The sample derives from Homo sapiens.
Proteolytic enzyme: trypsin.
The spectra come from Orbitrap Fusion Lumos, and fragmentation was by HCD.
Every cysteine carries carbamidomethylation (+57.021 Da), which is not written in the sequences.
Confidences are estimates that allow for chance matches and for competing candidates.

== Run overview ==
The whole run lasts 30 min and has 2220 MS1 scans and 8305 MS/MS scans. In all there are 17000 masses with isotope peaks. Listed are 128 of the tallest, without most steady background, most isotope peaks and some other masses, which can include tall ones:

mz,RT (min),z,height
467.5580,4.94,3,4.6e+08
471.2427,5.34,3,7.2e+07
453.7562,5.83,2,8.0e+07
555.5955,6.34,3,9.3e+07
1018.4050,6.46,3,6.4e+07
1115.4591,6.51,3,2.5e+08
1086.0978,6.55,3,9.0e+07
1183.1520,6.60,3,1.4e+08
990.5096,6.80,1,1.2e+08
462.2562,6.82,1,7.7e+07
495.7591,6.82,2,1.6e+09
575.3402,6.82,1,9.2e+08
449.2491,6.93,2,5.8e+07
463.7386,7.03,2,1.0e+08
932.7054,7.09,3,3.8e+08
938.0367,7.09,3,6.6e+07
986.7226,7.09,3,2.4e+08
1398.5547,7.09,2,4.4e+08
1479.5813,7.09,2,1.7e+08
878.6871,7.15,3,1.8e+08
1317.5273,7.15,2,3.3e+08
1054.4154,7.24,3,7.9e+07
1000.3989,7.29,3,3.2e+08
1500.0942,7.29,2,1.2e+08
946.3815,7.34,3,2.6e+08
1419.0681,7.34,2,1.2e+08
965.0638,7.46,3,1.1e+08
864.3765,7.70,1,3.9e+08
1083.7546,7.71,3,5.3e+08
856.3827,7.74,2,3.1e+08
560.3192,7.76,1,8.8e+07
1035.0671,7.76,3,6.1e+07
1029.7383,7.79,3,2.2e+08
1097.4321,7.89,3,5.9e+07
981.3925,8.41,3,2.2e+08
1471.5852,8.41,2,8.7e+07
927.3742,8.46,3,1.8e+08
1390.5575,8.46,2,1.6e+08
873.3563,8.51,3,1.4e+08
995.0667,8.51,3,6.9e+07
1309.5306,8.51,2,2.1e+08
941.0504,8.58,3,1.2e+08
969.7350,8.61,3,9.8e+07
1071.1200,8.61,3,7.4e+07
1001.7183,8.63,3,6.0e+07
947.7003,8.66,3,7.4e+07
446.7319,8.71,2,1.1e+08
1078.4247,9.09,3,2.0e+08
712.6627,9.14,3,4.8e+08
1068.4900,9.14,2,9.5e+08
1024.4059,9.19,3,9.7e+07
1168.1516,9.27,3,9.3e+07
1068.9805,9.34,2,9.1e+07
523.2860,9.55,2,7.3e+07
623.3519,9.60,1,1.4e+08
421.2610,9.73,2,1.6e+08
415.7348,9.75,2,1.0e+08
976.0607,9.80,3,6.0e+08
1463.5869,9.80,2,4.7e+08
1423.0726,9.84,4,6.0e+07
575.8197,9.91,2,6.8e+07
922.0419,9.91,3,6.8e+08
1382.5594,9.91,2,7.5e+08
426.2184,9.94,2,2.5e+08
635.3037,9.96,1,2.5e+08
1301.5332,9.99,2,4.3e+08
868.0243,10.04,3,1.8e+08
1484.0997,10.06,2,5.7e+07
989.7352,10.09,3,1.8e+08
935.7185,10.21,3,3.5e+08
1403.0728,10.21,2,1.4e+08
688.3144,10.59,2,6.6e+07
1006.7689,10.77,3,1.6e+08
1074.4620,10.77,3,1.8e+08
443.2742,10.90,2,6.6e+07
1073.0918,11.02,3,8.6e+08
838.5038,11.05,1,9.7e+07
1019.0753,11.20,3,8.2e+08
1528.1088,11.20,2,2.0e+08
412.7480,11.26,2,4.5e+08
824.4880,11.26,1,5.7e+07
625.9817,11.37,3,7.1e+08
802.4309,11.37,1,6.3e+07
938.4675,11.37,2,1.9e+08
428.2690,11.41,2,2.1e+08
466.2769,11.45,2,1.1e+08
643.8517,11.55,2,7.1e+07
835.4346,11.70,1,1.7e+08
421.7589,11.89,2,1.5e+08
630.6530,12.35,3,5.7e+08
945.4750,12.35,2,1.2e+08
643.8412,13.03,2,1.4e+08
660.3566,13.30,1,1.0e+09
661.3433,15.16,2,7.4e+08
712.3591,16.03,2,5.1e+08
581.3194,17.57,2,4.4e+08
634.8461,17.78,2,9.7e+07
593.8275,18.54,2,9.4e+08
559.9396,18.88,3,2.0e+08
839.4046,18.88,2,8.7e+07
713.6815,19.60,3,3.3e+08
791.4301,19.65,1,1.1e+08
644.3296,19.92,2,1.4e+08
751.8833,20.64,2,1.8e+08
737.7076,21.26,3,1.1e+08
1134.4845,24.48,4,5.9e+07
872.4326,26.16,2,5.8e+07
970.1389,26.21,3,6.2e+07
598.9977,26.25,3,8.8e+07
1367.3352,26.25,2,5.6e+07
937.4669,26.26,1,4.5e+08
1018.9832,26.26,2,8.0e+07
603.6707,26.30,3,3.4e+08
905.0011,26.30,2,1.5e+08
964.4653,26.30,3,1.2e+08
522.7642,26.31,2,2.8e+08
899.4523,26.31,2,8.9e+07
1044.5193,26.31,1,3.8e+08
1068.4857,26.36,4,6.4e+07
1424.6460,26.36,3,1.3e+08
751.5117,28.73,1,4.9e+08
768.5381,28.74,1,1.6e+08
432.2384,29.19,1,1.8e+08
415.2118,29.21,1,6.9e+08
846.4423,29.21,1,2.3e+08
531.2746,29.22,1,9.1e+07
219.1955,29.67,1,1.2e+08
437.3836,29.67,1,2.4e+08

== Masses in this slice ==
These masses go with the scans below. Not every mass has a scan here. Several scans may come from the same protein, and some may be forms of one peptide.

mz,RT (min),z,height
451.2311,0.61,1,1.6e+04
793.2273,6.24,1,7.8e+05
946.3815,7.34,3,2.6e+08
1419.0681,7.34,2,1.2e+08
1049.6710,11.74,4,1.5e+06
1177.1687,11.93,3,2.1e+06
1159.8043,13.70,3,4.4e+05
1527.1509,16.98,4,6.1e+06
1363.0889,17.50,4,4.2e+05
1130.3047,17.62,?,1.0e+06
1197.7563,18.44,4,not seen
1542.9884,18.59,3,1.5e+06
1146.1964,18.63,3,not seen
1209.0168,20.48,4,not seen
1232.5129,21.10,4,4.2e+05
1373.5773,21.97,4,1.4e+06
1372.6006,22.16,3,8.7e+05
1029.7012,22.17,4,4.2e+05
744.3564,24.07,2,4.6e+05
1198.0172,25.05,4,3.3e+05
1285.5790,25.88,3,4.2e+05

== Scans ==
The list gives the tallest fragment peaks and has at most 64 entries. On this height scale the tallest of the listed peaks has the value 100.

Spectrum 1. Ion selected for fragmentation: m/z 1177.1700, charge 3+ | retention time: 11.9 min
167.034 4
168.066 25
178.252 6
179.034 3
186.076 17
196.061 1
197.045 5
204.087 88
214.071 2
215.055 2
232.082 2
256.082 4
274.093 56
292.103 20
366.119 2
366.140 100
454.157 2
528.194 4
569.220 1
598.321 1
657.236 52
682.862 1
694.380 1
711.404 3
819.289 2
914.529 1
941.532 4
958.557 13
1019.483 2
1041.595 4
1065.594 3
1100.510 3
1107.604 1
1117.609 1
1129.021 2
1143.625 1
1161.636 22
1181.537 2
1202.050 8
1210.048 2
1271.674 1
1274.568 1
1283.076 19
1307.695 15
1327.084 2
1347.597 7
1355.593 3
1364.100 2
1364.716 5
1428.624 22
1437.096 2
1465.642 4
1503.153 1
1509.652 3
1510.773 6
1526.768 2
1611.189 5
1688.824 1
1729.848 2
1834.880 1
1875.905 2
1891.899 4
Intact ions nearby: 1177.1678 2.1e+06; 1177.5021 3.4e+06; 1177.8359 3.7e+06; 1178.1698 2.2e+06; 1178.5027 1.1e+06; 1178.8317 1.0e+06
Suggested sequence: TPLTANITK plus an N-glycan near 2571 Da; its composition is open, probable
Matched peaks: 168.066 HexNAc-2H2O oxonium; 186.076 HexNAc-H2O oxonium; 204.087 HexNAc oxonium; 274.093 NeuAc-H2O oxonium; 292.103 NeuAc oxonium; 366.140 HexHexNAc oxonium; 528.194 Hex2HexNAc oxonium; 598.321 b6; 657.236 HexHexNAcNeuAc oxonium; 682.862 Y2++; 694.380 b7-NH3; 711.404 b7; 958.557 Y0; 1161.636 Y1; 1307.695 Y1+Fuc; 1364.716 Y2; 1510.773 Y2+Fuc; 1526.768 Y3; 1688.824 Y4

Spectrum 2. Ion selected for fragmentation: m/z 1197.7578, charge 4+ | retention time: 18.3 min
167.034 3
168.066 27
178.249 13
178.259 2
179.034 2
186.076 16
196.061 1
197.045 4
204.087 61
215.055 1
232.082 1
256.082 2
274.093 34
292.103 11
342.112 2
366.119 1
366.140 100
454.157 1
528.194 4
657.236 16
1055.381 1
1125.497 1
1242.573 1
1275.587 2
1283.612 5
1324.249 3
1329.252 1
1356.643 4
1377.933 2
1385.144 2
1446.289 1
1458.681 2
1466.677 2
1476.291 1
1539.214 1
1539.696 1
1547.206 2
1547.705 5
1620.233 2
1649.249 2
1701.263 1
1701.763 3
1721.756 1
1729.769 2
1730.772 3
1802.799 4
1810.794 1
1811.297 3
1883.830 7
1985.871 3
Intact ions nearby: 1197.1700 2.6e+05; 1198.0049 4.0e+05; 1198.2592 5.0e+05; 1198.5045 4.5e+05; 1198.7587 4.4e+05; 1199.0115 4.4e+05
Suggested sequence: unidentified

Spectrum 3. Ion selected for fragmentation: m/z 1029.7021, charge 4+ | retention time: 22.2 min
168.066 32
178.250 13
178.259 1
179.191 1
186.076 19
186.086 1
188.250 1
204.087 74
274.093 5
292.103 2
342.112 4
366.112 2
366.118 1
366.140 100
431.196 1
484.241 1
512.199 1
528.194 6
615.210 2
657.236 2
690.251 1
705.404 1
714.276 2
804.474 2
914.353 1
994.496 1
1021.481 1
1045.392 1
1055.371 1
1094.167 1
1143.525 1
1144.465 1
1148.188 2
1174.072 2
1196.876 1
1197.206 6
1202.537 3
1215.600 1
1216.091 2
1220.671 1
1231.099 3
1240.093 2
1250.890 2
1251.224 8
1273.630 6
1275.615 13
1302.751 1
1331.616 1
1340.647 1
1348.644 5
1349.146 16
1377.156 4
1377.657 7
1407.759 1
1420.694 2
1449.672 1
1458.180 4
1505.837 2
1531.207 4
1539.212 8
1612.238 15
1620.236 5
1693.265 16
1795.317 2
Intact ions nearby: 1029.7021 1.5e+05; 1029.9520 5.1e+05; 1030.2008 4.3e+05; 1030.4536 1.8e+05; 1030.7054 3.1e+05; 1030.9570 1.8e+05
Suggested sequence: LAGKPTHVNVSVVMAEVDGTCY carrying about 1769 Da of N-glycan of unsettled composition, probable
Matched peaks: 168.066 HexNAc-2H2O oxonium; 186.076 HexNAc-H2O oxonium; 204.087 HexNAc oxonium; 342.112 y2; 366.140 HexHexNAc oxonium; 431.196 int. VMAE; 512.199 HexHexNAcFuc oxonium; 528.194 Hex2HexNAc oxonium; 615.210 y5; 705.404 b7; 714.276 y6; 804.474 b8; 914.353 y8; 1045.392 y9; 1144.465 y10; 1174.072 Y0++; 1275.615 Y1++; 1302.751 b13; 1348.644 Y1+Fuc++; 1377.156 Y2++; 1377.657 Y2++ isotope; 1458.180 Y3++; 1539.212 Y4++; 1620.236 Y5++

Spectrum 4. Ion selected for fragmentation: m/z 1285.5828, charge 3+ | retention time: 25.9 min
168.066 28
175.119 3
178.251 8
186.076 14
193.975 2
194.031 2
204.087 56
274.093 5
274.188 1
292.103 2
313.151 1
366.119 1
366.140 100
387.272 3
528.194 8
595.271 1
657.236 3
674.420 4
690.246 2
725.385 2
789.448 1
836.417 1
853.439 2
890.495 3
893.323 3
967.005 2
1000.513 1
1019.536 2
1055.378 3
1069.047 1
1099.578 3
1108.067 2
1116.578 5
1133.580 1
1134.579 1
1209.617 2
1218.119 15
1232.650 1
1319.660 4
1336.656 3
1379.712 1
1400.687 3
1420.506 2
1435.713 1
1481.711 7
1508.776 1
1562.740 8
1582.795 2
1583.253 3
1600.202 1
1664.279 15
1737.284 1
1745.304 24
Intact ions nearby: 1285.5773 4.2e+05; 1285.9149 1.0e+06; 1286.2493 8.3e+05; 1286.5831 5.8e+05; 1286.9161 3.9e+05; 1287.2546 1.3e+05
Suggested sequence: LDAPTNLQFVNETDSTVLVR with an N-glycan of about 1623 Da, composition not settled, probable
Matched peaks: 168.066 HexNAc-2H2O oxonium; 175.119 y1; 186.076 HexNAc-H2O oxonium; 204.087 HexNAc oxonium; 274.188 y2; 313.151 int. PTN; 366.140 HexHexNAc oxonium; 387.272 y3; 528.194 Hex2HexNAc oxonium; 595.271 b6-NH3; 674.420 y6; 725.385 b7; 789.448 y7; 836.417 b8-NH3; 853.439 b8; 890.495 y8; 967.005 y17++; 1000.513 b9; 1019.536 y9; 1099.578 b10; 1116.578 Y0++; 1133.580 y10; 1134.579 y10 isotope; 1218.119 Y1++; 1232.650 y11; 1319.660 Y2++; 1379.712 y12; 1400.687 Y3++; 1481.711 Y4++; 1562.740 Y5++

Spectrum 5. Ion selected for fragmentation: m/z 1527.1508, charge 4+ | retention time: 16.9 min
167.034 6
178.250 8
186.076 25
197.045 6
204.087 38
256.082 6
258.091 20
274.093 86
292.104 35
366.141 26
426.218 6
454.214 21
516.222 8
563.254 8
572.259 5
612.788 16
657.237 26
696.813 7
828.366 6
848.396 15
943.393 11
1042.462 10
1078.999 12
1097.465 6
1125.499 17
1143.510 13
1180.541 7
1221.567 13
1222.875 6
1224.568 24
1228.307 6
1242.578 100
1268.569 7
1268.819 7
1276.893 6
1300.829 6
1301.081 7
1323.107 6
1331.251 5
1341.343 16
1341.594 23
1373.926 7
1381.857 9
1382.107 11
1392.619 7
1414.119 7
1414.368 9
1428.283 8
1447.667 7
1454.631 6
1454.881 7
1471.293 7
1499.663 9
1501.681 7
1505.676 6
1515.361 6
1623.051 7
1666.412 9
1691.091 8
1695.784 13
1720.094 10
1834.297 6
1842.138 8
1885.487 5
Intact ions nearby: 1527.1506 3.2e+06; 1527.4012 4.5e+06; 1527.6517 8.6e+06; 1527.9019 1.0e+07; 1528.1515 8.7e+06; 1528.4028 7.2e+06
Suggested sequence: no confident match

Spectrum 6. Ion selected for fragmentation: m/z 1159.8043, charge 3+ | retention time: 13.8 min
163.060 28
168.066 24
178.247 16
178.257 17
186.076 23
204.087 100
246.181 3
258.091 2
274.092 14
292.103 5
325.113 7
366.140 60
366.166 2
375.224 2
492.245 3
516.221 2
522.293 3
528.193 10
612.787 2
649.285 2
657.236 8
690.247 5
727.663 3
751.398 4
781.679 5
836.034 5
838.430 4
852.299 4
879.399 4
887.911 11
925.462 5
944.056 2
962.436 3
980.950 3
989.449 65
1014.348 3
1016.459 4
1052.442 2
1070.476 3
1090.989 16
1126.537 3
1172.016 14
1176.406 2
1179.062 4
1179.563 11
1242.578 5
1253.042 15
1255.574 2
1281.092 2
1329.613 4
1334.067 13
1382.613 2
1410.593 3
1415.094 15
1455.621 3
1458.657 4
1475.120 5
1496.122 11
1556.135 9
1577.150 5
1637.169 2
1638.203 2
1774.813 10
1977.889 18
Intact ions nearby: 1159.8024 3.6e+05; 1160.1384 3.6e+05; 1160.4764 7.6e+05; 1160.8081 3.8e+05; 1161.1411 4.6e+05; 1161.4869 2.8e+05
Suggested sequence: FSDGLESNSSTQFEVK plus an N-glycan near 1703 Da; its composition is open, probable
Matched peaks: 168.066 HexNAc-2H2O oxonium; 186.076 HexNAc-H2O oxonium; 204.087 HexNAc oxonium; 246.181 y2; 366.140 HexHexNAc oxonium; 375.224 y3; 522.293 y4; 528.193 Hex2HexNAc oxonium; 649.285 b6; 727.663 Y2+++; 751.398 y6; 781.679 Y3+++; 838.430 y7; 887.911 Y0++; 925.462 y8; 989.449 Y1++; 1090.989 Y2++; 1126.537 y10; 1172.016 Y3++; 1253.042 Y4++; 1255.574 y11; 1334.067 Y5++; 1774.813 Y0; 1977.889 Y1

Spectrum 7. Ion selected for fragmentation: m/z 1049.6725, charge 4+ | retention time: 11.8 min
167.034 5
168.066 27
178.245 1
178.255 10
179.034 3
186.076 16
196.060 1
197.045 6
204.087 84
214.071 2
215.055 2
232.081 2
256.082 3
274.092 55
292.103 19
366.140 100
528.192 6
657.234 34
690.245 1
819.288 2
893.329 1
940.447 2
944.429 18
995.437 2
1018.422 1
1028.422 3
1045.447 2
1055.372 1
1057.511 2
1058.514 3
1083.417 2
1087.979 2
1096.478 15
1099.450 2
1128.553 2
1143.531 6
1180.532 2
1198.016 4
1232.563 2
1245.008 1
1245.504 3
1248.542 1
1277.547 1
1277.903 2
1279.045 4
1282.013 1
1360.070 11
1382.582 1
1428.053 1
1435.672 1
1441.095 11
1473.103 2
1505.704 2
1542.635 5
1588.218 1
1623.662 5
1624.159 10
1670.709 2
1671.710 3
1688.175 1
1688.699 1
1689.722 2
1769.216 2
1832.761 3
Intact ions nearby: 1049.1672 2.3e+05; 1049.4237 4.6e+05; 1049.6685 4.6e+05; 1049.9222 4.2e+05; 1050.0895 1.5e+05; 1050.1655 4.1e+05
Suggested sequence: unassigned

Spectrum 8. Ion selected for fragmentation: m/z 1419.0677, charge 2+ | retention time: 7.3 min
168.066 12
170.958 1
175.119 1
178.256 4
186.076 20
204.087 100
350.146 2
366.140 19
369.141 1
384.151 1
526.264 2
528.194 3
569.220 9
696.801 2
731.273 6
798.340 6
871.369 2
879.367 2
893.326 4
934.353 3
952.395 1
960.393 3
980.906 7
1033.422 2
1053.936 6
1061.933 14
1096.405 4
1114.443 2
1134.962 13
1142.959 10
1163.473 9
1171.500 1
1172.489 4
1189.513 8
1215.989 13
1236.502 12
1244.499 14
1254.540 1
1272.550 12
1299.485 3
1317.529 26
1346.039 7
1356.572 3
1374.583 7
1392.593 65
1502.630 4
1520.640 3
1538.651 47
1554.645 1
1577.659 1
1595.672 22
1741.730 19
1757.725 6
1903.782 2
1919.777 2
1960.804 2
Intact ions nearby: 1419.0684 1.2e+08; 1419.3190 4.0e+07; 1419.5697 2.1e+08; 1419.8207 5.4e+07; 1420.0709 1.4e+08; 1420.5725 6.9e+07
Suggested sequence: EEQYN(+1647.61)STYR, probable
Matched peaks: 168.066 HexNAc-2H2O oxonium; 175.119 y1; 186.076 HexNAc-H2O oxonium; 204.087 HexNAc oxonium; 366.140 HexHexNAc oxonium; 369.141 b3-H2O; 526.264 y4; 528.194 Hex2HexNAc oxonium; 696.801 Y1++; 798.340 Y2++; 871.369 Y2+Fuc++; 879.367 Y3++; 960.393 Y4++; 1189.513 Y0; 1392.593 Y1; 1538.651 Y1+Fuc; 1595.672 Y2; 1741.730 Y2+Fuc; 1757.725 Y3; 1919.777 Y4

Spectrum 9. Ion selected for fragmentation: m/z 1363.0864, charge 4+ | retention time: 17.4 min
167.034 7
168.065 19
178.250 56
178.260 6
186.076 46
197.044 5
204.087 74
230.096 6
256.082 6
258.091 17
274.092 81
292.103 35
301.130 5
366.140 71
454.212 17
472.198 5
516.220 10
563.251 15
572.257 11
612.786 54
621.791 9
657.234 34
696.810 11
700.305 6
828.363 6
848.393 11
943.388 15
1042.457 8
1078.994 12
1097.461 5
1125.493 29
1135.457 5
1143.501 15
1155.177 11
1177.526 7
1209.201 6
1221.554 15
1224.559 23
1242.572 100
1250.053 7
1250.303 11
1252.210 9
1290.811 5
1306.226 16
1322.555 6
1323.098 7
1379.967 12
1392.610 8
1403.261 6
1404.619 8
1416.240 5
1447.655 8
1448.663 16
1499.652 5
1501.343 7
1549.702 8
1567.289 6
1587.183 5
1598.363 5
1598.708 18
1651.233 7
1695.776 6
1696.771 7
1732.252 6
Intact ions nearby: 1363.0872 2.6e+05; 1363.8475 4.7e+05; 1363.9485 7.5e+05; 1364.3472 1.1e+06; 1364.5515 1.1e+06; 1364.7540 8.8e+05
Suggested sequence: none found

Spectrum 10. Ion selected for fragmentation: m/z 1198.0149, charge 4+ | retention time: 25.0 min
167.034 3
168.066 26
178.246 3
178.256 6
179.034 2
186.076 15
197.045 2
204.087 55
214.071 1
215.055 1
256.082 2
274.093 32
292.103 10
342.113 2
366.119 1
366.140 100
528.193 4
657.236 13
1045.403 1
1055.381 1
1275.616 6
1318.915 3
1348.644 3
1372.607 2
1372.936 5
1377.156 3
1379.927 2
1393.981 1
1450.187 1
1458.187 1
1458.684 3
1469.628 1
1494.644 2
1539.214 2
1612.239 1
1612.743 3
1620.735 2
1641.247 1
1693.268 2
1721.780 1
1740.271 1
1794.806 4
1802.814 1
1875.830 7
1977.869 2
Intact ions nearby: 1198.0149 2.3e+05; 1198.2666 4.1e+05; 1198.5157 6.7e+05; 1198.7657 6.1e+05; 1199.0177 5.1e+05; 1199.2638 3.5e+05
Suggested sequence: not identified

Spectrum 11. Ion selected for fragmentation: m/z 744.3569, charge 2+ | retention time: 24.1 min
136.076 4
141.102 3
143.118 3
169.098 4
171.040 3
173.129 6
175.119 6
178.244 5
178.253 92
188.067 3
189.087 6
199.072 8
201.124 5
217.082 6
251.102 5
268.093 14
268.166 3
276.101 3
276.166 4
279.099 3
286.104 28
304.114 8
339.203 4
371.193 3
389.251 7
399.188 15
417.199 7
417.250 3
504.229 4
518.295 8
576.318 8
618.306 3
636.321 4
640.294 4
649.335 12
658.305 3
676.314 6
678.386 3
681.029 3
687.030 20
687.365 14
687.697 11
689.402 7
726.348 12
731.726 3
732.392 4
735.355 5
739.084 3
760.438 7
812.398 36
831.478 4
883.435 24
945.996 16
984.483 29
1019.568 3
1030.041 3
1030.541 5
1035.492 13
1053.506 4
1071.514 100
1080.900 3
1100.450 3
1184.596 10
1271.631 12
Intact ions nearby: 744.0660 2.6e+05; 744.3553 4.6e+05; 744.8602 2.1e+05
Suggested sequence: DTSISTAYMELSR(+14.02), possible or DTSISTAYME(+14.02)LSR, unlikely
Matched peaks (best match): 136.076 Imm-Y; 173.129 int. SI-CO; 189.087 a2; 199.072 b2-H2O; 201.124 int. SI; 217.082 b2; 276.166 y2; 286.104 b3-H2O; 304.114 b3; 389.251 y3; 399.188 b4-H2O; 417.199 b4; 504.229 b5; 518.295 y4; 636.321 y11++; 649.335 y5; 658.305 b7-H2O; 676.314 b7; 735.355 parent-H2O++; 812.398 y6; 883.435 y7; 984.483 y8; 1053.506 y9-H2O; 1071.514 y9; 1184.596 y10; 1271.631 y11

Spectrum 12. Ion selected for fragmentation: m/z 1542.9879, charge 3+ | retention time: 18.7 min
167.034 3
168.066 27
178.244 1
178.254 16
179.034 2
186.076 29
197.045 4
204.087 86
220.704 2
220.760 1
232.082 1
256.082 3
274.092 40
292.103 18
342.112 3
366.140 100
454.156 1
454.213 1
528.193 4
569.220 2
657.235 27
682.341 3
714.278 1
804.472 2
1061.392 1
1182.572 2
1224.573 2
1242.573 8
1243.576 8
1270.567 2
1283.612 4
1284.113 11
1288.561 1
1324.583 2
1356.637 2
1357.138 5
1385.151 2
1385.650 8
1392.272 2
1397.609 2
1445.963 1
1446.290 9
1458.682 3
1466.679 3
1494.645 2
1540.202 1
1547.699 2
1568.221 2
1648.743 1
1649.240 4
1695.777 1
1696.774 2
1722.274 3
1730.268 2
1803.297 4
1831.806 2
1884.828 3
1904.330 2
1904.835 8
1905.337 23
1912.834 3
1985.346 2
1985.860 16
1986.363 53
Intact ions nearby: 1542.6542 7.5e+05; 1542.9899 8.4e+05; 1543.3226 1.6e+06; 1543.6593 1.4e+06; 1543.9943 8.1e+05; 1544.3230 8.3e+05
Suggested sequence: unknown

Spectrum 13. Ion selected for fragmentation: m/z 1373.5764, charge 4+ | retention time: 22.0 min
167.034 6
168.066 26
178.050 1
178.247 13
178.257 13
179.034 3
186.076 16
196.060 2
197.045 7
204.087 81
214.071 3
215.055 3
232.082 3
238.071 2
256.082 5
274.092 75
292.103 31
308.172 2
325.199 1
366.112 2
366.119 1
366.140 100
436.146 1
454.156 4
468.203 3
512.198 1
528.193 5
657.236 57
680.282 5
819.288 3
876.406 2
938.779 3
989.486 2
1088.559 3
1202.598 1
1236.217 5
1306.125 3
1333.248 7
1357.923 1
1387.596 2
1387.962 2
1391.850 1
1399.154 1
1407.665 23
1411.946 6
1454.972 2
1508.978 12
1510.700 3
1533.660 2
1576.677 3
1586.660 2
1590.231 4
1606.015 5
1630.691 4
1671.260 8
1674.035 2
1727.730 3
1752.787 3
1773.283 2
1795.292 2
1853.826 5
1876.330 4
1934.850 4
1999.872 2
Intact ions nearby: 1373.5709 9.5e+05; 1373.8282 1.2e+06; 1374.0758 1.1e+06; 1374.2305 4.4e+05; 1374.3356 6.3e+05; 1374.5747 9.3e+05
Suggested sequence: LGHCPDPVLVNGEFSSSGPVN(+2878.02)VSDK as its M+2 isotope, probable
Matched peaks: 168.066 HexNAc-2H2O oxonium; 186.076 HexNAc-H2O oxonium; 204.087 HexNAc oxonium; 274.092 NeuAc-H2O oxonium; 292.103 NeuAc oxonium; 308.172 b3; 366.140 HexHexNAc oxonium; 468.203 b4; 512.198 HexHexNAcFuc oxonium; 528.193 Hex2HexNAc oxonium; 657.236 HexHexNAcNeuAc oxonium; 680.282 b6; 876.406 b8; 938.779 Y1+++; 989.486 b9; 1088.559 b10; 1202.598 b11; 1306.125 Y0++; 1407.665 Y1++; 1590.231 Y3++; 1671.260 Y4++

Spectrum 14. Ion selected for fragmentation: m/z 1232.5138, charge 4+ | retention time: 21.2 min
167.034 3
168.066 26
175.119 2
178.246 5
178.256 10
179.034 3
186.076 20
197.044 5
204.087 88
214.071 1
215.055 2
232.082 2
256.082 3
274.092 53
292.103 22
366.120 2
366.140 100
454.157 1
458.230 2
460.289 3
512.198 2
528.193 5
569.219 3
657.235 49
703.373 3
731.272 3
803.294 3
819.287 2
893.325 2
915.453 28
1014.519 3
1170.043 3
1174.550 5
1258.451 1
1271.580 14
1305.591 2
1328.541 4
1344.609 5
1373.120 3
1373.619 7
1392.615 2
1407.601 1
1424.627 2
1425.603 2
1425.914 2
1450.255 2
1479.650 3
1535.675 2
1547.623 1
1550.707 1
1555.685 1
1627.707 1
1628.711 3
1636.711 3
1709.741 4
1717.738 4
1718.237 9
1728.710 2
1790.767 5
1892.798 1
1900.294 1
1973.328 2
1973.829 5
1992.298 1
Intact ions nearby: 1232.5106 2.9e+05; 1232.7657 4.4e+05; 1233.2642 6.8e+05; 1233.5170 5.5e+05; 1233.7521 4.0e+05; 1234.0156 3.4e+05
Suggested sequence: GLTFQQNASSMCVPDQDTAIR with an N-glycan of about 2588 Da, composition not settled, probable
Matched peaks: 168.066 HexNAc-2H2O oxonium; 175.119 y1; 186.076 HexNAc-H2O oxonium; 204.087 HexNAc oxonium; 366.140 HexHexNAc oxonium; 458.230 y8++; 460.289 y4; 512.198 HexHexNAcFuc oxonium; 528.193 Hex2HexNAc oxonium; 703.373 y6; 915.453 y8; 1014.519 y9; 1170.043 Y0++; 1174.550 y10; 1271.580 Y1++; 1305.591 y11; 1344.609 Y1+Fuc++; 1373.120 Y2++; 1373.619 Y2++ isotope; 1392.615 y12; 1407.601 b13-NH3; 1424.627 b13; 1479.650 y13; 1550.707 y14; 1636.711 b15

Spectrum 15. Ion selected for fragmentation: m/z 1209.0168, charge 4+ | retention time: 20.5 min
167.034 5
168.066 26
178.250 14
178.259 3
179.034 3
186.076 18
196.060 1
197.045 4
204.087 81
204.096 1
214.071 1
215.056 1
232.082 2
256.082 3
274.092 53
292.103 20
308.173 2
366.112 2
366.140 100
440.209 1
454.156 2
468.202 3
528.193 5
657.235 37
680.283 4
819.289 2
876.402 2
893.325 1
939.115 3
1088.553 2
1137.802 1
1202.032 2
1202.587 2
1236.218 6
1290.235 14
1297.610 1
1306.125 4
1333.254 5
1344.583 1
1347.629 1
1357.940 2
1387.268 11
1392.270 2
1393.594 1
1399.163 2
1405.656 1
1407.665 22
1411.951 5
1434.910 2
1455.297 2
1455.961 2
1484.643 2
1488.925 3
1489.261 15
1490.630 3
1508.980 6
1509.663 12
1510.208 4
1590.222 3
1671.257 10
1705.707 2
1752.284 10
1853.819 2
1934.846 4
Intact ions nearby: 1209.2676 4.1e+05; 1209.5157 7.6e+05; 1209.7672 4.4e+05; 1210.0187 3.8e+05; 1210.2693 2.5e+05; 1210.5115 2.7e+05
Suggested sequence: LGHCPDPVLVNGEFSSSGPVNVSDK with an N-glycan of about 2222 Da, composition not settled, probable
Matched peaks: 168.066 HexNAc-2H2O oxonium; 186.076 HexNAc-H2O oxonium; 204.087 HexNAc oxonium; 274.092 NeuAc-H2O oxonium; 292.103 NeuAc oxonium; 308.173 b3; 366.140 HexHexNAc oxonium; 440.209 a4; 468.202 b4; 528.193 Hex2HexNAc oxonium; 657.235 HexHexNAcNeuAc oxonium; 680.283 b6; 876.402 b8; 1088.553 b10; 1202.587 b11; 1306.125 Y0++; 1407.665 Y1++; 1590.222 Y3++; 1671.257 Y4++; 1752.284 Y5++; 1853.819 b18

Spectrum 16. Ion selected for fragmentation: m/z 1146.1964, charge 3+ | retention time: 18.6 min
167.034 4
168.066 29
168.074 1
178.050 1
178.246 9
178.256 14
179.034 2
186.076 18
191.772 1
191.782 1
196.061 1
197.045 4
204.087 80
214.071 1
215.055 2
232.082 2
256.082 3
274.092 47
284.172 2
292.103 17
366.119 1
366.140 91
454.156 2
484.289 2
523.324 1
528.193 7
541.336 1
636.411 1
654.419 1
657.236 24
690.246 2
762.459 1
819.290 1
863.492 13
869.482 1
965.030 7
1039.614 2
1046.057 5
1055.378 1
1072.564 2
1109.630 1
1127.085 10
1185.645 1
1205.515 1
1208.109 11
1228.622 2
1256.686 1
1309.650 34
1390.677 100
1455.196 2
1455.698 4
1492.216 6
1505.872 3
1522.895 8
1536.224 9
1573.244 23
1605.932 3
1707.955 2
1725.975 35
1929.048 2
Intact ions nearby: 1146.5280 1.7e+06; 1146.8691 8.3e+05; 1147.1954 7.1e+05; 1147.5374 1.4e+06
Suggested sequence: VVTVAALGTN(+1913.68)ISIHK, probable
Matched peaks: 168.066 HexNAc-2H2O oxonium; 186.076 HexNAc-H2O oxonium; 204.087 HexNAc oxonium; 274.092 NeuAc-H2O oxonium; 284.172 y2; 292.103 NeuAc oxonium; 366.140 HexHexNAc oxonium; 484.289 y4; 523.324 b6-H2O; 528.193 Hex2HexNAc oxonium; 541.336 b6; 636.411 b7-H2O; 654.419 b7; 657.236 HexHexNAcNeuAc oxonium; 863.492 Y1++; 869.482 y8; 965.030 Y2++; 1039.614 b11; 1046.057 Y3++; 1109.630 b12-NH3; 1127.085 Y4++; 1208.109 Y5++; 1522.895 Y0; 1725.975 Y1; 1929.048 Y2

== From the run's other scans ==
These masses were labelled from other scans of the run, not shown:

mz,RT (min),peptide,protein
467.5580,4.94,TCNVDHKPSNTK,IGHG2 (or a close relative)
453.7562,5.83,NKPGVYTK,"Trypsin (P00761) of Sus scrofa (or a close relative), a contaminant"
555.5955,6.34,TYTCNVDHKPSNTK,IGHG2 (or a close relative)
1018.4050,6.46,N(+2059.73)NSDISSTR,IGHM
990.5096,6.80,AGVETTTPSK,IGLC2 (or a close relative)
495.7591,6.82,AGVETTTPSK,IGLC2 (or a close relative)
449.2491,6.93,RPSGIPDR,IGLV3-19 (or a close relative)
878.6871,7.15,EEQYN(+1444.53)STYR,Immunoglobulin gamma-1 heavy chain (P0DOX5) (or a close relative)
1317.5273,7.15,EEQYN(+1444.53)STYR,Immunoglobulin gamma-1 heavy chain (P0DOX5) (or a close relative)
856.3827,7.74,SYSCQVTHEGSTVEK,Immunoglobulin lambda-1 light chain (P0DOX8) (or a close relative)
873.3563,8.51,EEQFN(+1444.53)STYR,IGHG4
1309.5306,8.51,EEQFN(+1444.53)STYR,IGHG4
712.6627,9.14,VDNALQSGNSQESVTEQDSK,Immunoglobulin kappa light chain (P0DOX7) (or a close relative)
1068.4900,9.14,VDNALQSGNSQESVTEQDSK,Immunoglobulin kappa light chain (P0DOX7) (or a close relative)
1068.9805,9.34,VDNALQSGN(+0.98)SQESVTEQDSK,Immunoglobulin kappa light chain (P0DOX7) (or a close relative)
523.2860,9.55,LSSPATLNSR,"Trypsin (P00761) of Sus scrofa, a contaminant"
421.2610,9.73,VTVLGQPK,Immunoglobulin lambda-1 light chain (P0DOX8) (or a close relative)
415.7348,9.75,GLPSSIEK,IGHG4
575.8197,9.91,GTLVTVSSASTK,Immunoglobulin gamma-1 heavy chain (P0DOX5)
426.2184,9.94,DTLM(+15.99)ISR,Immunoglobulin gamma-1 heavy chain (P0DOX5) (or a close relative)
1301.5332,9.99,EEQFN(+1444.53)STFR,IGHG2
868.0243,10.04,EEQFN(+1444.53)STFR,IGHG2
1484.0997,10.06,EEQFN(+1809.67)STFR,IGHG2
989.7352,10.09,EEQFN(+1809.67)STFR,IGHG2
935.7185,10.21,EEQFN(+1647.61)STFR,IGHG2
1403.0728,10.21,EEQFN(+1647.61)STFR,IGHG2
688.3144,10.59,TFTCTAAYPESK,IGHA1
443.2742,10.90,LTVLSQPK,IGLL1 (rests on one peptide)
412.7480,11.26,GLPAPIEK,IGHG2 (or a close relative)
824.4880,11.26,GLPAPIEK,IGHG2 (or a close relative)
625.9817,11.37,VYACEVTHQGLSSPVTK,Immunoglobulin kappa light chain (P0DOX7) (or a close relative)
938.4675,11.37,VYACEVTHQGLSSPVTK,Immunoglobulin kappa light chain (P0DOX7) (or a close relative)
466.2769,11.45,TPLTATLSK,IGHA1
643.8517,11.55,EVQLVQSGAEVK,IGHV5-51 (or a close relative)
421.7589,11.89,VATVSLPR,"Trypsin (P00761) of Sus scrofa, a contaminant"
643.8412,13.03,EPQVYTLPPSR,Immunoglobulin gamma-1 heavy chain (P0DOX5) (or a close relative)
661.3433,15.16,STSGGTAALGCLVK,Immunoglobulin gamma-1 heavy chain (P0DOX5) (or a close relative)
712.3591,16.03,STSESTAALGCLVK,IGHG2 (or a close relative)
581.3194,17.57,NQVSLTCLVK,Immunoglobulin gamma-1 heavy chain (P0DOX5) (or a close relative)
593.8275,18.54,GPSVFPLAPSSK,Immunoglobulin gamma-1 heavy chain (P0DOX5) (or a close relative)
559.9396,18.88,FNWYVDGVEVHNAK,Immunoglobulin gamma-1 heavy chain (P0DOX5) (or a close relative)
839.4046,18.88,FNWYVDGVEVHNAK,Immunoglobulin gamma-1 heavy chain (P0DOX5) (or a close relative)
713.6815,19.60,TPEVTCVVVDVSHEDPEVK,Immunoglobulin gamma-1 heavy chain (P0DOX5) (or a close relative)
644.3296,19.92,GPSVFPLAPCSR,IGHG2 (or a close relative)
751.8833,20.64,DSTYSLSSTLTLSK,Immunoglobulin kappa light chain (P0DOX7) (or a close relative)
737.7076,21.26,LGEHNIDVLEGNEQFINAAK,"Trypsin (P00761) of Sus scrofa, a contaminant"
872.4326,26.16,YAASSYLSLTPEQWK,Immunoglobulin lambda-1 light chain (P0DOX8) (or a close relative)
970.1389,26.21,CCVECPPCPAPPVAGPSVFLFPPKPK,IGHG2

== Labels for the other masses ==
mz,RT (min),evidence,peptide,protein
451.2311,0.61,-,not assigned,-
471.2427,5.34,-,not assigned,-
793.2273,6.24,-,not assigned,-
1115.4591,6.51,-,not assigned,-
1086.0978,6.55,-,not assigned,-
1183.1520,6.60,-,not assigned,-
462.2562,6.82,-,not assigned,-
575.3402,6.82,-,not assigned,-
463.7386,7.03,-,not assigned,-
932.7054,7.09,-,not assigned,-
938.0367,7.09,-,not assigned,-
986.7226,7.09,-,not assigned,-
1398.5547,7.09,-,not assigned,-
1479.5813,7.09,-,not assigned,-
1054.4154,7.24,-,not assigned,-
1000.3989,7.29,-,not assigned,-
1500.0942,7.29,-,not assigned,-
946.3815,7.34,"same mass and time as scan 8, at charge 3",EEQYN(+1647.61)STYR,Immunoglobulin gamma-1 heavy chain (P0DOX5) (or a close relative)
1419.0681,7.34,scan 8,EEQYN(+1647.61)STYR,Immunoglobulin gamma-1 heavy chain (P0DOX5) (or a close relative)
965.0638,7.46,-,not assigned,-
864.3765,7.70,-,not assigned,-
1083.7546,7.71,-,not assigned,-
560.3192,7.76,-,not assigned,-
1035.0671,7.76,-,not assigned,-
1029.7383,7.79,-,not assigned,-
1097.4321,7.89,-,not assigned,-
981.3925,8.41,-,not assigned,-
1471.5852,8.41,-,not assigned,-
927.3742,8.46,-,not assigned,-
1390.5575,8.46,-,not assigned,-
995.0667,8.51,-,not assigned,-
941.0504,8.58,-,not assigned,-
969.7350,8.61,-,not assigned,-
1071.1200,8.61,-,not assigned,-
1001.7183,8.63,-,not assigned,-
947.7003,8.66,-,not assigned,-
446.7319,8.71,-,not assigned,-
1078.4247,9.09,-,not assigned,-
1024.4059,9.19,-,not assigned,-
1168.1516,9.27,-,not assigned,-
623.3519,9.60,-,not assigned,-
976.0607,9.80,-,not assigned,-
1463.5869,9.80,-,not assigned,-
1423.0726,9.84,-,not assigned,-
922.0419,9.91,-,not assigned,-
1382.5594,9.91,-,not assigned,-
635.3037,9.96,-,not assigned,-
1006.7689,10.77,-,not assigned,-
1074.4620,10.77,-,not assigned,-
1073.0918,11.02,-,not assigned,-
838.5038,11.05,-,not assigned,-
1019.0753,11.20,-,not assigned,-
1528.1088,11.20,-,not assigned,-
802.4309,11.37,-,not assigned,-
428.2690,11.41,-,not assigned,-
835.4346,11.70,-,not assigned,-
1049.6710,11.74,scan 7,not assigned,-
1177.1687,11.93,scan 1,"TPLTANITK, glycosylated (about 2571 Da of glycan, composition uncertain)",Immunoglobulin alpha-2 heavy chain (P0DOX2) (or a close relative)
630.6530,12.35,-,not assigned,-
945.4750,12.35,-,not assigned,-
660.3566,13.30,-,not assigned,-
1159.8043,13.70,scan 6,"FSDGLESNSSTQFEVK with an N-glycan of about 1703 Da, composition not settled",C4A (or a close relative)
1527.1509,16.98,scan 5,not assigned,-
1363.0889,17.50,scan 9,not assigned,-
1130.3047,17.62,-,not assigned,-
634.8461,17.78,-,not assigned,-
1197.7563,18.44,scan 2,not assigned,-
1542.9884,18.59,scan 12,not assigned,-
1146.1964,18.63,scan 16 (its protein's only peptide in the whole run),VVTVAALGTN(+1913.68)ISIHK,FCGBP (rests on one peptide)
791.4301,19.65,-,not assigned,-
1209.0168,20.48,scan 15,LGHCPDPVLVNGEFSSSGPVNVSDK carrying about 2222 Da of N-glycan of unsettled composition,C4BPB
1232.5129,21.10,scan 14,"GLTFQQNASSMCVPDQDTAIR, glycosylated (about 2588 Da of glycan, composition uncertain)",IGHM (or a close relative)
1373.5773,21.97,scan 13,LGHCPDPVLVNGEFSSSGPVN(+2878.02)VSDK as its M+2 isotope,C4BPB
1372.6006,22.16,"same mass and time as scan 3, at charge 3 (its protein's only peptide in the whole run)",LAGKPTHVNVSVVMAEVDGTCY plus an N-glycan near 1769 Da; its composition is open,IGHA1 (rests on one peptide)
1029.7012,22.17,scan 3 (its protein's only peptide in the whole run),"LAGKPTHVNVSVVMAEVDGTCY, glycosylated (about 1769 Da of glycan, composition uncertain)",IGHA1 (rests on one peptide)
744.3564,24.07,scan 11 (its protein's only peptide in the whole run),DTSISTAYMELSR(+14.02) (only a guess),"IGHV1-2, if the peptide is right (rests on one peptide)"
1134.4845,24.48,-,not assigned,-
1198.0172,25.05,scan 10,not assigned,-
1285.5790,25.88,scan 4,"LDAPTNLQFVNETDSTVLVR, glycosylated (about 1623 Da of glycan, composition uncertain)",FN1
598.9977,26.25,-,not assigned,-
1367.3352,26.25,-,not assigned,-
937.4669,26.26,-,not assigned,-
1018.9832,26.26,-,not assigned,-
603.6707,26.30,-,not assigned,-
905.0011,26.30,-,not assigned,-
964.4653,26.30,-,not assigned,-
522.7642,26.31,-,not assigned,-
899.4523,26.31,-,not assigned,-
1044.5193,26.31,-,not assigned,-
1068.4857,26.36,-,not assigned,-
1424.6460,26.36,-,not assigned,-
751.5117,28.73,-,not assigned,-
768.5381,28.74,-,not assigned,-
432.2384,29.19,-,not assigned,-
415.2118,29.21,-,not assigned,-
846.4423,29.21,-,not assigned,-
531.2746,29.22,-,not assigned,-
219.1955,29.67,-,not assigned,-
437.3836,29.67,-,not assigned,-